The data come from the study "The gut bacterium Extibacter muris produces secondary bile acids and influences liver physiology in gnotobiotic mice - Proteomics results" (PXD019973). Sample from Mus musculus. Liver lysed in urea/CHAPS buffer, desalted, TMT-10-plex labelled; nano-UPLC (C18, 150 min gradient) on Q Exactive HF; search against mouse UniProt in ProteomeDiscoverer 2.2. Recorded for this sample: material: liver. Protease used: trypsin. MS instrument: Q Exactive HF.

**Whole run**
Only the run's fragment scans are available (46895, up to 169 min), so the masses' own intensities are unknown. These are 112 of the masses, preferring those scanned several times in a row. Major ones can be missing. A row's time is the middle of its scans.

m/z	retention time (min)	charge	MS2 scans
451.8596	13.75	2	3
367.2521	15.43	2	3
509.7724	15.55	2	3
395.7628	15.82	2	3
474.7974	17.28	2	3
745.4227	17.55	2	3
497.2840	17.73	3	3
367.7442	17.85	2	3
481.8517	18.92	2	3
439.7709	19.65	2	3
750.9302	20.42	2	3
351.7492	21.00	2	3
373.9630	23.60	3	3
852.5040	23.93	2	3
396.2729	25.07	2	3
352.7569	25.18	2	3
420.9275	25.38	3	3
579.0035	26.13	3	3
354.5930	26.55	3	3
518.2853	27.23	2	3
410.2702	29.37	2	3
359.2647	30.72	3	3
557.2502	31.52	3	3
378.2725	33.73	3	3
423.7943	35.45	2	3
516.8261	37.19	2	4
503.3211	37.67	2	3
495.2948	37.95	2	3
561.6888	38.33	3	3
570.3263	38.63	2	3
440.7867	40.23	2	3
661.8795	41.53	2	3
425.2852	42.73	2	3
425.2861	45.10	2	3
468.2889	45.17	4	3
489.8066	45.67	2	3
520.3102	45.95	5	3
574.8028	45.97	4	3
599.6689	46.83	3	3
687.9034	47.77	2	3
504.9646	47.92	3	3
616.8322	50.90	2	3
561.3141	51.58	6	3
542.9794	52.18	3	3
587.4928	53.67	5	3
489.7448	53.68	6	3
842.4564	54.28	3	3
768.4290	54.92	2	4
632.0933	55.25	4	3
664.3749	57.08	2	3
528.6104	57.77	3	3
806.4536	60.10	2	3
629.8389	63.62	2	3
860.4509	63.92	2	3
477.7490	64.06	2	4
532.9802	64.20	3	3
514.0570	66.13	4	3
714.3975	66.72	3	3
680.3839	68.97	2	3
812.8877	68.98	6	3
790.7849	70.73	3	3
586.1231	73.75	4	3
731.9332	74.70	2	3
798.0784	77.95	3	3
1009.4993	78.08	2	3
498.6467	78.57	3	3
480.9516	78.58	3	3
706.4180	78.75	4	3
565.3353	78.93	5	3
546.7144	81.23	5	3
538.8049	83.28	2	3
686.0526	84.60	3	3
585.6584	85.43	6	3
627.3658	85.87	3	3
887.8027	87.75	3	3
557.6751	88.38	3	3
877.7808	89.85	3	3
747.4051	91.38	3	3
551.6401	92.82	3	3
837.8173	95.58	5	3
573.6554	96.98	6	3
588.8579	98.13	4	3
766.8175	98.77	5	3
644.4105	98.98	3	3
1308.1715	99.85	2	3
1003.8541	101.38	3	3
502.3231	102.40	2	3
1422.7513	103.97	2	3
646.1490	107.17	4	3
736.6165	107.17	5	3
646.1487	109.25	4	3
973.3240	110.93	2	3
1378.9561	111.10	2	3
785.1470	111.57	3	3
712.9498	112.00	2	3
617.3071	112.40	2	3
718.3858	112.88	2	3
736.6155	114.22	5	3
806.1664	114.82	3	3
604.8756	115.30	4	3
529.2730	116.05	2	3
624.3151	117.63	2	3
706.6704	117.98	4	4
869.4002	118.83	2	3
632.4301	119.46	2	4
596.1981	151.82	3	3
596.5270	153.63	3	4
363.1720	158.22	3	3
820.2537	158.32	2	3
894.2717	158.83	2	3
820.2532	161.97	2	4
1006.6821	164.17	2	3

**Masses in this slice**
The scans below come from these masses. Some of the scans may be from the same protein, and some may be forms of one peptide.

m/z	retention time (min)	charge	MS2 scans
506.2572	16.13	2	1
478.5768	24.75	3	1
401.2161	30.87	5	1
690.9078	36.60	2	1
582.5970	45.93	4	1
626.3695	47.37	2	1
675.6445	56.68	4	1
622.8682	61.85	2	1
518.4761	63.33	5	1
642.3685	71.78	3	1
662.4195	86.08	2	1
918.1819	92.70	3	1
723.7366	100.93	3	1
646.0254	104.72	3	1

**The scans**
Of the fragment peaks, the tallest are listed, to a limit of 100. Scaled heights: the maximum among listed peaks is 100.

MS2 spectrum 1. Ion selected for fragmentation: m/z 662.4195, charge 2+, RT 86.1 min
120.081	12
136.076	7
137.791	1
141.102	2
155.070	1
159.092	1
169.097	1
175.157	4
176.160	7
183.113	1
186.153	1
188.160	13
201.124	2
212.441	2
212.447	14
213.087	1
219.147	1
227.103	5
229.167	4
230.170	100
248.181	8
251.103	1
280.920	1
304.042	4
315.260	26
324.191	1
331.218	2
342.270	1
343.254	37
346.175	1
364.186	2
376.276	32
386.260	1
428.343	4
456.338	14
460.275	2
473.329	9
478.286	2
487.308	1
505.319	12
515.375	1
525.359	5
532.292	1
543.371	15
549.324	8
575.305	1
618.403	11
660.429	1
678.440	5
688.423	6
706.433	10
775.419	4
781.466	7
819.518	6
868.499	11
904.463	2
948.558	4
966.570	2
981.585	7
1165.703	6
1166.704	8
Fragment matches: 376.276 [y1 +K(+229.16)]; 505.319 [y2 +E]; 618.403 [y3 +L]; 781.466 [y4 +Y]; 868.499 [y5 +S]; 981.585 [y6 +L]; 343.254 [b1 +(+229.16)-L]; 456.338 [b2 +L]; 543.371 [b3 +S]; 706.433 [b4 +Y]; 819.518 [b5 +L]; 948.558 [b6 +E]; 487.308 [y2-H2O]; 525.359 [b3-H2O]; 688.423 [b4-H2O]; 315.260 [a1]; 428.343 [a2]; 515.375 [a3]; 678.440 [a4]; 183.113 [internal-LS-H2O]; 201.124 [internal-LS]; 251.103 [internal-SY]; 346.175 [internal-LSY-H2O]; 364.186 [internal-LSY]; 136.076 [immonium Y]; 230.170 [tag ion]
Assignment: (+229.16)-LLSYLEK(+229.16) (prob. 99%)
Protein: Tropomodulin-3 (Tmod3, Q9JHJ0) (or a close relative)

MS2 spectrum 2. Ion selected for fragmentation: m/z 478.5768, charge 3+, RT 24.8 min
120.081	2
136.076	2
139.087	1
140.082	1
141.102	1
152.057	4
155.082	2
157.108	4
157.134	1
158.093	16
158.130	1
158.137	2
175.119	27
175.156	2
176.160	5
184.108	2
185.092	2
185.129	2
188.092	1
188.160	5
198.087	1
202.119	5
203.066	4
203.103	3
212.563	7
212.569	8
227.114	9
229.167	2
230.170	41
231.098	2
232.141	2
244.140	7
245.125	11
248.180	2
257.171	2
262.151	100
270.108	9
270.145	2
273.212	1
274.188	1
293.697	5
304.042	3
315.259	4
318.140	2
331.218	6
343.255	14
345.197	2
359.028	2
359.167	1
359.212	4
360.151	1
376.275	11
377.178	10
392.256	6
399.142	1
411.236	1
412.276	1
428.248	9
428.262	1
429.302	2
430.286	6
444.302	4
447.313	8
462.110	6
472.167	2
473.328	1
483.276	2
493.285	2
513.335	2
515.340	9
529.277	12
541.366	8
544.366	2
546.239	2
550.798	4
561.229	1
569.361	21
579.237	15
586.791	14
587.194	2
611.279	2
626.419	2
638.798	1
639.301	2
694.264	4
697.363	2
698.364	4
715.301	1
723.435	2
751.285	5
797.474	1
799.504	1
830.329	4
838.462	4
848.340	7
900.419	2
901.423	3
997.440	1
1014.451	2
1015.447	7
Fragment matches: 175.119 [y1 +R]; 262.151 [y2 +S]; 377.178 [y3 +D]; 579.237 [y5 +SD]; 694.264 [y6 +D]; 751.285 [y7 +G]; 848.340 [y8 +P]; 546.239 [y10++ +SR]; 343.255 [b1 +(+229.16)-I]; 430.286 [b2 +S]; 293.697 [b3++ +R]; 428.248 [b6++ +PGD]; 529.277 [b8++ +SD]; 586.791 [b9++ +D]; 157.108 [y1-H2O]; 158.093 [y1-NH3]; 244.140 [y2-H2O]; 245.125 [y2-NH3]; 359.167 [y3-H2O]; 360.151 [y3-NH3]; 561.229 [y5-H2O]; 830.329 [y8-H2O]; 412.276 [b2-H2O]; 569.361 [b3-NH3]; 723.435 [b5-NH3]; 838.462 [b6-NH3]; 315.259 [a1]; 155.082 [internal-PG]; 203.066 [internal-DS]; 270.108 [internal-PGD]; 472.167 [internal-PGDSD]; 587.194 [internal-PGDSDD]; 230.170 [tag ion]
Assignment: (+229.16)-ISRPGDSDDSR (prob. 99%)
Protein: Heterogeneous nuclear ribonucleoprotein L (Hnrnpl, Q8R081)

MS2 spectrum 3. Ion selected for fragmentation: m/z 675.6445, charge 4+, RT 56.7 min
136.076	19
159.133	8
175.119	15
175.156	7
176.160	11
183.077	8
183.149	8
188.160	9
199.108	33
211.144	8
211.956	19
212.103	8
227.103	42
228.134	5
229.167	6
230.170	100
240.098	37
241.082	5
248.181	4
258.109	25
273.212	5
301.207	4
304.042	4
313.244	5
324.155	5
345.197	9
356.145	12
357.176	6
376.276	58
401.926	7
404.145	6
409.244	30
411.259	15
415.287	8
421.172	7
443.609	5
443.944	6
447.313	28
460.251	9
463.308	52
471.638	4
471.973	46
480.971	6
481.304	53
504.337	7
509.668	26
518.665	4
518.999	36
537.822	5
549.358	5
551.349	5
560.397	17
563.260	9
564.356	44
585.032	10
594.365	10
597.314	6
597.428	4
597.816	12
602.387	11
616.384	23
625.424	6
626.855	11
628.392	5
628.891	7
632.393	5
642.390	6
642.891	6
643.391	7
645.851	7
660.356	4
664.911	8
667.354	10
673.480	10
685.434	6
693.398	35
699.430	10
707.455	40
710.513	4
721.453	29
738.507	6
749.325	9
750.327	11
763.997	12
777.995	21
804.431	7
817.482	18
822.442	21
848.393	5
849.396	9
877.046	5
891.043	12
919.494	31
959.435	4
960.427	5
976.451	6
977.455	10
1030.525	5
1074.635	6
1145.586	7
Fragment matches: 376.276 [y1 +K(+229.16)]; 463.308 [y2 +S]; 564.356 [y3 +T]; 693.398 [y4 +E]; 822.442 [y5 +E]; 919.494 [y6 +P]; 460.251 [y6++]; 1145.586 [y8 +PE]; 345.197 [b1 +(+229.16)-D]; 817.482 [b3 +K(+229.16)D]; 409.244 [b3++]; 616.384 [b5++ +GK(+229.16)]; 411.259 [b5+++]; 664.911 [b6++ +P]; 443.609 [b6+++]; 721.453 [b7++ +L]; 481.304 [b7+++]; 777.995 [b8++ +L]; 518.999 [b8+++]; 551.349 [b9+++ +P]; 891.043 [b10++ +E]; 594.365 [b10+++]; 804.431 [y5-H2O]; 1030.525 [y7-H2O]; 685.434 [b2-NH3]; 324.155 [internal-PEP]; 356.145 [internal-EPE]; 625.424 [internal-GK(+229.16)PL]; 230.170 [tag ion]; 443.944 [b6+++ 13C]
Assignment: (+229.16)-DK(+229.16)DGK(+229.16)PLLPEPEETSK(+229.16) (prob. 99%)
Protein: Calpastatin (Cast, P51125)

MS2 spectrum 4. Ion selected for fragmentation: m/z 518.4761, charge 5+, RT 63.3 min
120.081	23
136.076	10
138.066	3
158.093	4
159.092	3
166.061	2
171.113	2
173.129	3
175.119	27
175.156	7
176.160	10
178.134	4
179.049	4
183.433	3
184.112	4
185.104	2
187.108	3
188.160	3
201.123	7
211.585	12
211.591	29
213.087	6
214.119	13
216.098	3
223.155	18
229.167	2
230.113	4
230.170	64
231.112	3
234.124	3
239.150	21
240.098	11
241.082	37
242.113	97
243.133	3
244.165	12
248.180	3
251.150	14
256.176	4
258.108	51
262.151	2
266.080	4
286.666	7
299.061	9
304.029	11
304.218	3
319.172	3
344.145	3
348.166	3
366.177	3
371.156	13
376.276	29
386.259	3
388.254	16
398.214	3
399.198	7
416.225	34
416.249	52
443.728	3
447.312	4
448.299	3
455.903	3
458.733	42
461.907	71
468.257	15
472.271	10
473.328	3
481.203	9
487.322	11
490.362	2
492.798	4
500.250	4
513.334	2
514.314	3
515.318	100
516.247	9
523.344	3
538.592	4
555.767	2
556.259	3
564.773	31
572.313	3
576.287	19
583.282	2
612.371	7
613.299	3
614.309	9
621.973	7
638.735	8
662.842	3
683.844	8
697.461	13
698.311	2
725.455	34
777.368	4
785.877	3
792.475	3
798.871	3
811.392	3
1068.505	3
Fragment matches: 175.119 [y1 +R]; 262.151 [y2 +S]; 319.172 [y3 +G]; 416.225 [y4 +P]; 286.666 [y5++ +R]; 458.733 [y8++ +SQE]; 516.247 [y9++ +D]; 564.773 [y10++ +P]; 461.907 [y12+++ +VR]; 500.250 [y13+++ +D]; 538.592 [y14+++ +D]; 576.287 [y15+++ +L]; 621.973 [y16+++ +H]; 416.249 [b1 +(+229.16)-W]; 515.318 [b2 +V]; 612.371 [b3 +P]; 725.455 [b4 +L]; 158.093 [y1-NH3]; 398.214 [y4-H2O]; 399.198 [y4-NH3]; 555.767 [y10-H2O++]; 556.259 [y10-NH3++]; 683.844 [y12-NH3++]; 798.871 [y14-NH3++]; 388.254 [a1]; 487.322 [a2]; 697.461 [a4]; 213.087 [internal-PD]; 216.098 [internal-SQ]; 223.155 [internal-LH-CO]; 230.113 [internal-QE-CO]; 240.098 [internal-QE-H2O]; 242.113 [internal-PGS]; 251.150 [internal-LH]; 256.176 [internal-VR]; 258.108 [internal-QE]; 344.145 [internal-LDD]; 366.177 [internal-HLD]; 468.257 [internal-DVRP]; 481.203 [internal-HLDD]; 159.092 [immonium W]; 230.170 [tag ion]
Assignment: (+229.16)-WVPLHLDDVRPDSQERPGSR (prob. 99%)
Protein: La ribonucleoprotein 1B (Larp1b, F6U5V1)

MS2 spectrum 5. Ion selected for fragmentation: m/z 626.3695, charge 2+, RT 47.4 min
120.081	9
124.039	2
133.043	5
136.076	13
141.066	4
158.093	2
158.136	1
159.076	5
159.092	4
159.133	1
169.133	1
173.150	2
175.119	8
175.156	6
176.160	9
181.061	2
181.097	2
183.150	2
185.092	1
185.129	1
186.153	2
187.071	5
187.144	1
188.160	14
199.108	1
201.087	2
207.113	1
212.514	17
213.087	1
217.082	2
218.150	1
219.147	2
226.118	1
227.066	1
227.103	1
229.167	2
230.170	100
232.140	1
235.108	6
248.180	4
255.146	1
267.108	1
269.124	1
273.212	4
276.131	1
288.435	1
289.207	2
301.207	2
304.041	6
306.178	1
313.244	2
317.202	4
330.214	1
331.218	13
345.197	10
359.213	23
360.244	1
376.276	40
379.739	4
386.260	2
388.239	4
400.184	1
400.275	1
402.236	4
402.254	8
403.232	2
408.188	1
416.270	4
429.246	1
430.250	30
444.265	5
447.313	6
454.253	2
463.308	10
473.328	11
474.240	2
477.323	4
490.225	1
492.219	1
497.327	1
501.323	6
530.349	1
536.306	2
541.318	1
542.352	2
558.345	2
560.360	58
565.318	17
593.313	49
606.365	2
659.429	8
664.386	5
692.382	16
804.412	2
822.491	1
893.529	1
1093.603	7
Fragment matches: 376.276 [y1 +K(+229.16)]; 463.308 [y2 +S]; 560.360 [y3 +P]; 659.429 [y4 +V]; 330.214 [y4++]; 822.491 [y5 +Y]; 893.529 [y6 +A]; 359.213 [b1 +(+229.16)-E]; 430.250 [b2 +A]; 593.313 [b3 +Y]; 692.382 [b4 +V]; 542.352 [y3-H2O]; 403.232 [y5-NH3++]; 331.218 [a1]; 402.254 [a2]; 565.318 [a3]; 664.386 [a4]; 185.092 [internal-PS]; 207.113 [internal-AY-CO]; 235.108 [internal-AY]; 136.076 [immonium Y]; 230.170 [tag ion]
Assignment: (+229.16)-EAYVPSK(+229.16) (prob. 99%)
Protein: Coronin-1B (Coro1b, Q9WUM3)

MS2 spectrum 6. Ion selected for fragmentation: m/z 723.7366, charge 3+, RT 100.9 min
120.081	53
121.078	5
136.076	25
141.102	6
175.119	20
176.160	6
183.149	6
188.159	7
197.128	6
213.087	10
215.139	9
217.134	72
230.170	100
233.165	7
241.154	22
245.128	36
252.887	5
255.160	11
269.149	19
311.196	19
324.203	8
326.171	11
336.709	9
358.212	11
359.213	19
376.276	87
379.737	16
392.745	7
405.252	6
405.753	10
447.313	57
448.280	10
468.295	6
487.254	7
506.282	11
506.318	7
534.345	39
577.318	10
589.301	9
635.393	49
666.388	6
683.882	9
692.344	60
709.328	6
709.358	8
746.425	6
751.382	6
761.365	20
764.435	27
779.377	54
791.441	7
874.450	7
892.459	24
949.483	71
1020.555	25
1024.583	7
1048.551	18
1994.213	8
Fragment matches: 376.276 [y1 +K(+229.16)]; 447.313 [y2 +A]; 534.345 [y3 +S]; 635.393 [y4 +T]; 764.435 [y5 +E]; 1024.583 [y7 +FL]; 359.213 [b1 +(+229.16)-E]; 506.282 [b2 +F]; 577.318 [b3 +A]; 692.344 [b4 +D]; 779.377 [b5 +S]; 892.459 [b6 +L]; 949.483 [b7 +G]; 1048.551 [b8 +V]; 746.425 [y5-H2O]; 761.365 [b5-H2O]; 874.450 [b6-H2O]; 751.382 [a5]; 1020.555 [a8]; 197.128 [internal-VP]; 217.134 [internal-PF-CO]; 245.128 [internal-PF]; 358.212 [internal-PFL]; 487.254 [internal-PFLE]; 120.081 [immonium F]; 230.170 [tag ion]
Assignment: (+229.16)-EFADSLGVPFLETSAK(+229.16) (prob. 99%)
Protein: Ras-related protein Rab-1B (Rab1b, Q9D1G1)

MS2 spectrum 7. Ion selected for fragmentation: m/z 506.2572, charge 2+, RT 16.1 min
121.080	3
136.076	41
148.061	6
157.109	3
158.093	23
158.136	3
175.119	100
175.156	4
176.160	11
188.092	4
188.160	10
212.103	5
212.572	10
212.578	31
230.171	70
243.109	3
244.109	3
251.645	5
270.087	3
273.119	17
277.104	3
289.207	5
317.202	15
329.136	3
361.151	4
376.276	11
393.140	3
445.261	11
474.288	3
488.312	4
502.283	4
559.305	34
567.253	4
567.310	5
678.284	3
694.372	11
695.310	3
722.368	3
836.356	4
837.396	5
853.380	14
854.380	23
Fragment matches: 175.119 [y1 +R]; 567.253 [y5]; 695.310 [y6 +Q]; 317.202 [b1 +(+229.16)-S]; 445.261 [b2 +Q]; 502.283 [b3 +G]; 559.305 [b4 +G]; 722.368 [b5 +Y]; 837.396 [b6 +D]; 157.109 [y1-H2O]; 158.093 [y1-NH3]; 273.119 [y2-NH3]; 678.284 [y6-NH3]; 289.207 [a1]; 474.288 [a3]; 694.372 [a5]; 243.109 [internal-QGG]; 393.140 [internal-GGYD]; 136.076 [immonium Y]; 230.171 [tag ion]
Assignment: (+229.16)-SQGGYDR (prob. 99%)
Protein: RNA-binding protein 3 (Rbm3, O89086)

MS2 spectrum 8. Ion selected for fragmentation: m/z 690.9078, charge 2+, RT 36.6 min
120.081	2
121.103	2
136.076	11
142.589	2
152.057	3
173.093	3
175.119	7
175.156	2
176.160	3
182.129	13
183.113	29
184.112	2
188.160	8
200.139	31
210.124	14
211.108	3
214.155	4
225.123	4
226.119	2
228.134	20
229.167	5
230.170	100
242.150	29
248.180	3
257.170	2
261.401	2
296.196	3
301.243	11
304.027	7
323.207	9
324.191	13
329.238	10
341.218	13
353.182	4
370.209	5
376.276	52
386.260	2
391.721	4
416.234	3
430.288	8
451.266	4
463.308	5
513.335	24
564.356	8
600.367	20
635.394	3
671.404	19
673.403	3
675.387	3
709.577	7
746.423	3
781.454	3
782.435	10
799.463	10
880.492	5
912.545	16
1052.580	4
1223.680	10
Fragment matches: 376.276 [y1 +K(+229.16)]; 463.308 [y2 +S]; 564.356 [y3 +T]; 635.394 [y4 +A]; 880.492 [y7 +SSA]; 1052.580 [y9 +TA]; 329.238 [b1 +(+229.16)-V]; 430.288 [b2 +T]; 675.387 [b5 +ASS]; 746.423 [b6 +A]; 301.243 [a1]; 230.170 [tag ion]
Assignment: (+229.16)-VTASSAATSK(+229.16) (prob. 99%)
Protein: Calpastatin (Cast, P51125)

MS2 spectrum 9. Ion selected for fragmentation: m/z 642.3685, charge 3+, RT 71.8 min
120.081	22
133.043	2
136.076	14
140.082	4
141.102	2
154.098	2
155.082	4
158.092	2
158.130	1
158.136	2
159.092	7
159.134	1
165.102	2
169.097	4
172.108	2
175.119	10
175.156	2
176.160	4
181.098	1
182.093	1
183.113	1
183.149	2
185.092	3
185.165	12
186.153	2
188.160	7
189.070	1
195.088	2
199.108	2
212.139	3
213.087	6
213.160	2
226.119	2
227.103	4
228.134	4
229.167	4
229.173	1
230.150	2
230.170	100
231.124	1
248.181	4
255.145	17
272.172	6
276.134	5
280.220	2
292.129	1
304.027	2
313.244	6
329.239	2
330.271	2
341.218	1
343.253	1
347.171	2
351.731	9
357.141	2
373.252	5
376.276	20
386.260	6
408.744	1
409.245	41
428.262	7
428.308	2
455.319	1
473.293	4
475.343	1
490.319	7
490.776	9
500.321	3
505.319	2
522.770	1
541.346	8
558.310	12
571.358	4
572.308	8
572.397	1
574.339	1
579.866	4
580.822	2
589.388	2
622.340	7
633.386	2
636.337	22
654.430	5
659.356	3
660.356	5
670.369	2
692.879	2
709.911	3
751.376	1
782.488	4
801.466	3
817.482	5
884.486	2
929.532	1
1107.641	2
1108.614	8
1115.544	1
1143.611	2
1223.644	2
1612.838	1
Fragment matches: 175.119 [y1 +R]; 272.172 [y2 +P]; 428.262 [y4 +GV]; 541.346 [y5 +L]; 654.430 [y6 +I]; 782.488 [y7 +Q]; 1108.614 [y9 +YY]; 1223.644 [y10 +D]; 351.731 [b2++ +(+229.16)-K(+229.16)D]; 817.482 [b3 +D]; 409.245 [b3++]; 490.776 [b4++ +Y]; 1143.611 [b5 +Y]; 572.308 [b5++]; 636.337 [b6++ +Q]; 692.879 [b7++ +I]; 158.092 [y1-NH3]; 255.145 [y2-NH3]; 136.076 [immonium Y]; 230.170 [tag ion]
Assignment: (+229.16)-K(+229.16)DDYYQILGVPR (prob. 99%)
Protein: DnaJ homolog subfamily A member 3, mitochondrial (Dnaja3, Q99M87)

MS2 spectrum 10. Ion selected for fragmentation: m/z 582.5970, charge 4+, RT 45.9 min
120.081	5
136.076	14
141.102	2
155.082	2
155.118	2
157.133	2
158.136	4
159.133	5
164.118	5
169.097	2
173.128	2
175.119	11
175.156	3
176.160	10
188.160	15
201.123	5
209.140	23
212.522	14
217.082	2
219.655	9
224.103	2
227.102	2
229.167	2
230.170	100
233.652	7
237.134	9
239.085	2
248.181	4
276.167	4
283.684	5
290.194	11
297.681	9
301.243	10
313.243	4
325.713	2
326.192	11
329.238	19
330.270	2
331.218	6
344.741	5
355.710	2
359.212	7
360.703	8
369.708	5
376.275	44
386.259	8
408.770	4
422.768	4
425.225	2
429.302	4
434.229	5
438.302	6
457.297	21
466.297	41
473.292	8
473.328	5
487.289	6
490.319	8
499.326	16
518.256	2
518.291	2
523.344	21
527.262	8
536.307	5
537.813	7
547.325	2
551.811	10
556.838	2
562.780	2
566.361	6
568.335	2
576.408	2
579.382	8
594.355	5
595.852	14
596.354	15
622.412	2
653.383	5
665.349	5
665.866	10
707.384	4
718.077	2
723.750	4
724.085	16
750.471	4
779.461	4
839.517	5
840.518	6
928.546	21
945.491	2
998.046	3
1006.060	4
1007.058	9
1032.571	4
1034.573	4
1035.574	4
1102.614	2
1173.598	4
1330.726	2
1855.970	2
Fragment matches: 376.275 [y1 +K(+229.16)]; 499.326 [y4++ +TYK(+229.16)]; 556.838 [y5++ +D]; 359.212 [b1 +(+229.16)-E]; 422.768 [b3++ +K(+229.16)Q]; 487.289 [b4++ +E]; 1102.614 [b5 +E]; 551.811 [b5++]; 1330.726 [b7 +ID]; 665.866 [b7++]; 490.319 [y4-H2O++]; 707.384 [b8-H2O++]; 331.218 [a1]; 136.076 [immonium Y]; 230.170 [tag ion]
Assignment: (+229.16)-EK(+229.16)QEEIDTYK(+229.16)K(+229.16) (prob. 99%)
Protein: ELKS/Rab6-interacting/CAST family member 1 (Erc1, Q99MI1)

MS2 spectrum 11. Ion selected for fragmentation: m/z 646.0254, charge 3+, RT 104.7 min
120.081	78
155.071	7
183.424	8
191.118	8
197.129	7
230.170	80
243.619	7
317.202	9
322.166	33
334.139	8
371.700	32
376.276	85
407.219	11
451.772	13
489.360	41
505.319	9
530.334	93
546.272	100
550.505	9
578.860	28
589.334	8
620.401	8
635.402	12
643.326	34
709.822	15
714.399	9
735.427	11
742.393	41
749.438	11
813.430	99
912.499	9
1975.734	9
Fragment matches: 376.276 [y1 +K(+229.16)]; 489.360 [y2 +L]; 620.401 [y3 +M]; 735.427 [y4 +D]; 317.202 [b1 +(+229.16)-S]; 546.272 [b3 +ND]; 643.326 [b4 +P]; 742.393 [b5 +V]; 813.430 [b6 +A]; 912.499 [b7 +V]; 589.334 [y9-NH3++]; 714.399 [a5]; 197.129 [internal-PV]; 334.139 [internal-FAD]; 120.081 [immonium F]; 230.170 [tag ion]
Assignment: (+229.16)-SNDPVAVAFADMLK(+229.16) (prob. 99%)
Protein: Tropomodulin-3 (Tmod3, Q9JHJ0)

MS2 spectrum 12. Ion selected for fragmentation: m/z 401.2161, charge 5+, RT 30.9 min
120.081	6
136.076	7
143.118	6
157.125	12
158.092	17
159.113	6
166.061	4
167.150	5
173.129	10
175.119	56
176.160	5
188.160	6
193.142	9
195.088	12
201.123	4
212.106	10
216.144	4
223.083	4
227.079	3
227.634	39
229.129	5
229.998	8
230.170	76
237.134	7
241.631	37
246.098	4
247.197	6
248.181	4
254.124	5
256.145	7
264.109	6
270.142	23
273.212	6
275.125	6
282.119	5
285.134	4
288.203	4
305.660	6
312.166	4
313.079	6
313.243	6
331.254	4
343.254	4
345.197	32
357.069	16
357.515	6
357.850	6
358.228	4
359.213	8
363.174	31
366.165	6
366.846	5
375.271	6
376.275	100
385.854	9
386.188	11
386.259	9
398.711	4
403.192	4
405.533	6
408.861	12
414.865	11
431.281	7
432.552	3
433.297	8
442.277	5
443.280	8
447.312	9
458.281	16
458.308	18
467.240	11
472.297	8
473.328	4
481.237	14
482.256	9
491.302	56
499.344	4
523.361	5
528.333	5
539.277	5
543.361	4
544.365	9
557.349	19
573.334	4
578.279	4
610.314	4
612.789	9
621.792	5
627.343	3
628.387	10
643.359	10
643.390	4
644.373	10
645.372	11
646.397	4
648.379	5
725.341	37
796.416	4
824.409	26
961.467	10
Fragment matches: 376.275 [y1 +K(+229.16)]; 491.302 [y2 +D]; 345.197 [b1 +(+229.16)-D]; 482.256 [b2 +H]; 241.631 [b2++]; 539.277 [b3 +G]; 270.142 [b3++]; 610.314 [b4 +A]; 305.660 [b4++]; 725.341 [b5 +D]; 363.174 [b5++]; 824.409 [b6 +V]; 961.467 [b7 +H]; 481.237 [b7++]; 366.846 [b8+++ +H]; 578.279 [b9++ +G]; 385.854 [b9+++]; 621.792 [b10++ +S]; 414.865 [b10+++]; 643.390 [y4-H2O]; 612.789 [b10-H2O++]; 796.416 [a6]; 264.109 [internal-HGS-H2O]; 282.119 [internal-HGS]; 230.170 [tag ion]; 386.188 [b9+++ 13C]
Assignment: (+229.16)-DHGADVHHGSVGLDK(+229.16) (prob. 99%)
Protein: Multiple coagulation factor deficiency protein 2 homolog (Mcfd2, Q8K5B2)

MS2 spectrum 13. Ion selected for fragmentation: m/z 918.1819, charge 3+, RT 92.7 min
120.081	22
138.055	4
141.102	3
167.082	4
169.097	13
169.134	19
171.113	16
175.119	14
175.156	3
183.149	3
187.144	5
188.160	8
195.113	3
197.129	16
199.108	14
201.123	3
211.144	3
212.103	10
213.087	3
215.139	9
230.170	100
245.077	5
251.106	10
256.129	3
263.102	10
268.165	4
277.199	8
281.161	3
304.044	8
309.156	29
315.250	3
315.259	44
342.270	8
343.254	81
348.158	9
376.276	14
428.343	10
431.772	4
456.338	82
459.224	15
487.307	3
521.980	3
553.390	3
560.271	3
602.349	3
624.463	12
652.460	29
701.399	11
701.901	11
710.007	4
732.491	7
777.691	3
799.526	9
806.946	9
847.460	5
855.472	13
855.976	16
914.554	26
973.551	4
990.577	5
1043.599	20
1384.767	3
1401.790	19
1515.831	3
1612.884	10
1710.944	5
Fragment matches: 175.119 [y1 +R]; 732.491 [y4 +SLK(+229.16)]; 990.577 [y6 +EE]; 602.349 [y8++ +NV]; 1401.790 [y10 +PT]; 701.399 [y10++]; 1515.831 [y11 +N]; 1612.884 [y12 +P]; 806.946 [y12++]; 855.472 [y13++ +P]; 343.254 [b1 +(+229.16)-I]; 456.338 [b2 +L]; 553.390 [b3 +P]; 652.460 [b4 +V]; 799.526 [b5 +F]; 914.554 [b6 +D]; 1043.599 [b7 +E]; 973.551 [y6-NH3]; 1384.767 [y10-NH3]; 315.259 [a1]; 428.343 [a2]; 624.463 [a4]; 169.134 [internal-PV-CO]; 171.113 [internal-PT-CO]; 183.149 [internal-LP-CO]; 195.113 [internal-PP]; 197.129 [internal-PV]; 199.108 [internal-PT]; 201.123 [internal-SL]; 211.144 [internal-LP]; 212.103 [internal-PN]; 245.077 [internal-DE]; 263.102 [internal-FD]; 309.156 [internal-PPN]; 459.224 [internal-PVFD]; 120.081 [immonium F]; 230.170 [tag ion]; 701.901 [y10++ 13C]; 855.976 [y13++ 13C]
Assignment: (+229.16)-ILPVFDEPPNPTNVEESLK(+229.16)R (prob. 99%)
Protein: Tropomodulin-3 (Tmod3, Q9JHJ0)

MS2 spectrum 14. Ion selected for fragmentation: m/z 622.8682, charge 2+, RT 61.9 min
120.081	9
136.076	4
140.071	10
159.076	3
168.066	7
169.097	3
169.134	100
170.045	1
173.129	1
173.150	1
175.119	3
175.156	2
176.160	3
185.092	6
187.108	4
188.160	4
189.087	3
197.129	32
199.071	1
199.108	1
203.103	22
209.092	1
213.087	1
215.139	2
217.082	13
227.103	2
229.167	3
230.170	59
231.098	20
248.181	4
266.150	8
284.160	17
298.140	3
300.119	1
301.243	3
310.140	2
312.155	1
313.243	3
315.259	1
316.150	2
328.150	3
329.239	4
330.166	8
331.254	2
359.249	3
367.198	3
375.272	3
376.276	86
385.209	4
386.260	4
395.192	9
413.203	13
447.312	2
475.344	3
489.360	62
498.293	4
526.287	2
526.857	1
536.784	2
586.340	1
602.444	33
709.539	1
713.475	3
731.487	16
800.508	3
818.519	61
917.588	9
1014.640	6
Fragment matches: 376.276 [y1 +K(+229.16)]; 489.360 [y2 +L]; 818.519 [y5 +ETV]; 917.588 [y6 +V]; 1014.640 [y7 +P]; 231.098 [b2 +TE]; 328.150 [b3 +P]; 359.249 [y1-NH3]; 800.508 [y5-H2O]; 213.087 [b2-H2O]; 310.140 [b3-H2O]; 203.103 [a2]; 312.155 [internal-VET-H2O]; 330.166 [internal-VET]; 526.287 [internal-PVETV]; 230.170 [tag ion]
Assignment: TEPVETVLK(+229.16) (prob. 99%)
Protein: Prostaglandin reductase-3 (Ptgr3, Q8BGC4)

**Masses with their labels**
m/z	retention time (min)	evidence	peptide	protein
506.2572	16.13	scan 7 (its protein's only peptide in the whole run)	(+229.16)-SQGGYDR	Rbm3 (rests on one peptide)
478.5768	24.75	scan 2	(+229.16)-ISRPGDSDDSR	Hnrnpl
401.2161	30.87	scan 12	(+229.16)-DHGADVHHGSVGLDK(+229.16)	Mcfd2
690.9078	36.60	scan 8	(+229.16)-VTASSAATSK(+229.16)	Cast
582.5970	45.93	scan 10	(+229.16)-EK(+229.16)QEEIDTYK(+229.16)K(+229.16)	Erc1
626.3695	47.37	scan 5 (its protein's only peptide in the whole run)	(+229.16)-EAYVPSK(+229.16)	Coro1b (rests on one peptide)
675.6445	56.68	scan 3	(+229.16)-DK(+229.16)DGK(+229.16)PLLPEPEETSK(+229.16)	Cast
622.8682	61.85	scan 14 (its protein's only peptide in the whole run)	TEPVETVLK(+229.16)	Ptgr3 (rests on one peptide)
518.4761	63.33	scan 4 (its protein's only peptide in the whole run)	(+229.16)-WVPLHLDDVRPDSQERPGSR	Larp1b (rests on one peptide)
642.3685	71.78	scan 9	(+229.16)-K(+229.16)DDYYQILGVPR	Dnaja3
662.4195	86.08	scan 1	(+229.16)-LLSYLEK(+229.16)	Tmod3 (or a close relative)
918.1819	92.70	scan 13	(+229.16)-ILPVFDEPPNPTNVEESLK(+229.16)R	Tmod3
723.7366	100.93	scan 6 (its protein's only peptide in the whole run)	(+229.16)-EFADSLGVPFLETSAK(+229.16)	Rab1b (rests on one peptide)
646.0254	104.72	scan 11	(+229.16)-SNDPVAVAFADMLK(+229.16)	Tmod3

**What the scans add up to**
- Scans 1, 11 and 13: 3 peptides of Tropomodulin-3 (Tmod3, Q9JHJ0). These scans cover residues 69-75, 173-192 and 239-252 of its 352 residues. 1 of the peptides could also come from a close relative.
- Scans 3 and 8: 2 peptides of Calpastatin (Cast, P51125). These scans cover residues 71-80 and 426-441 of its 788 residues.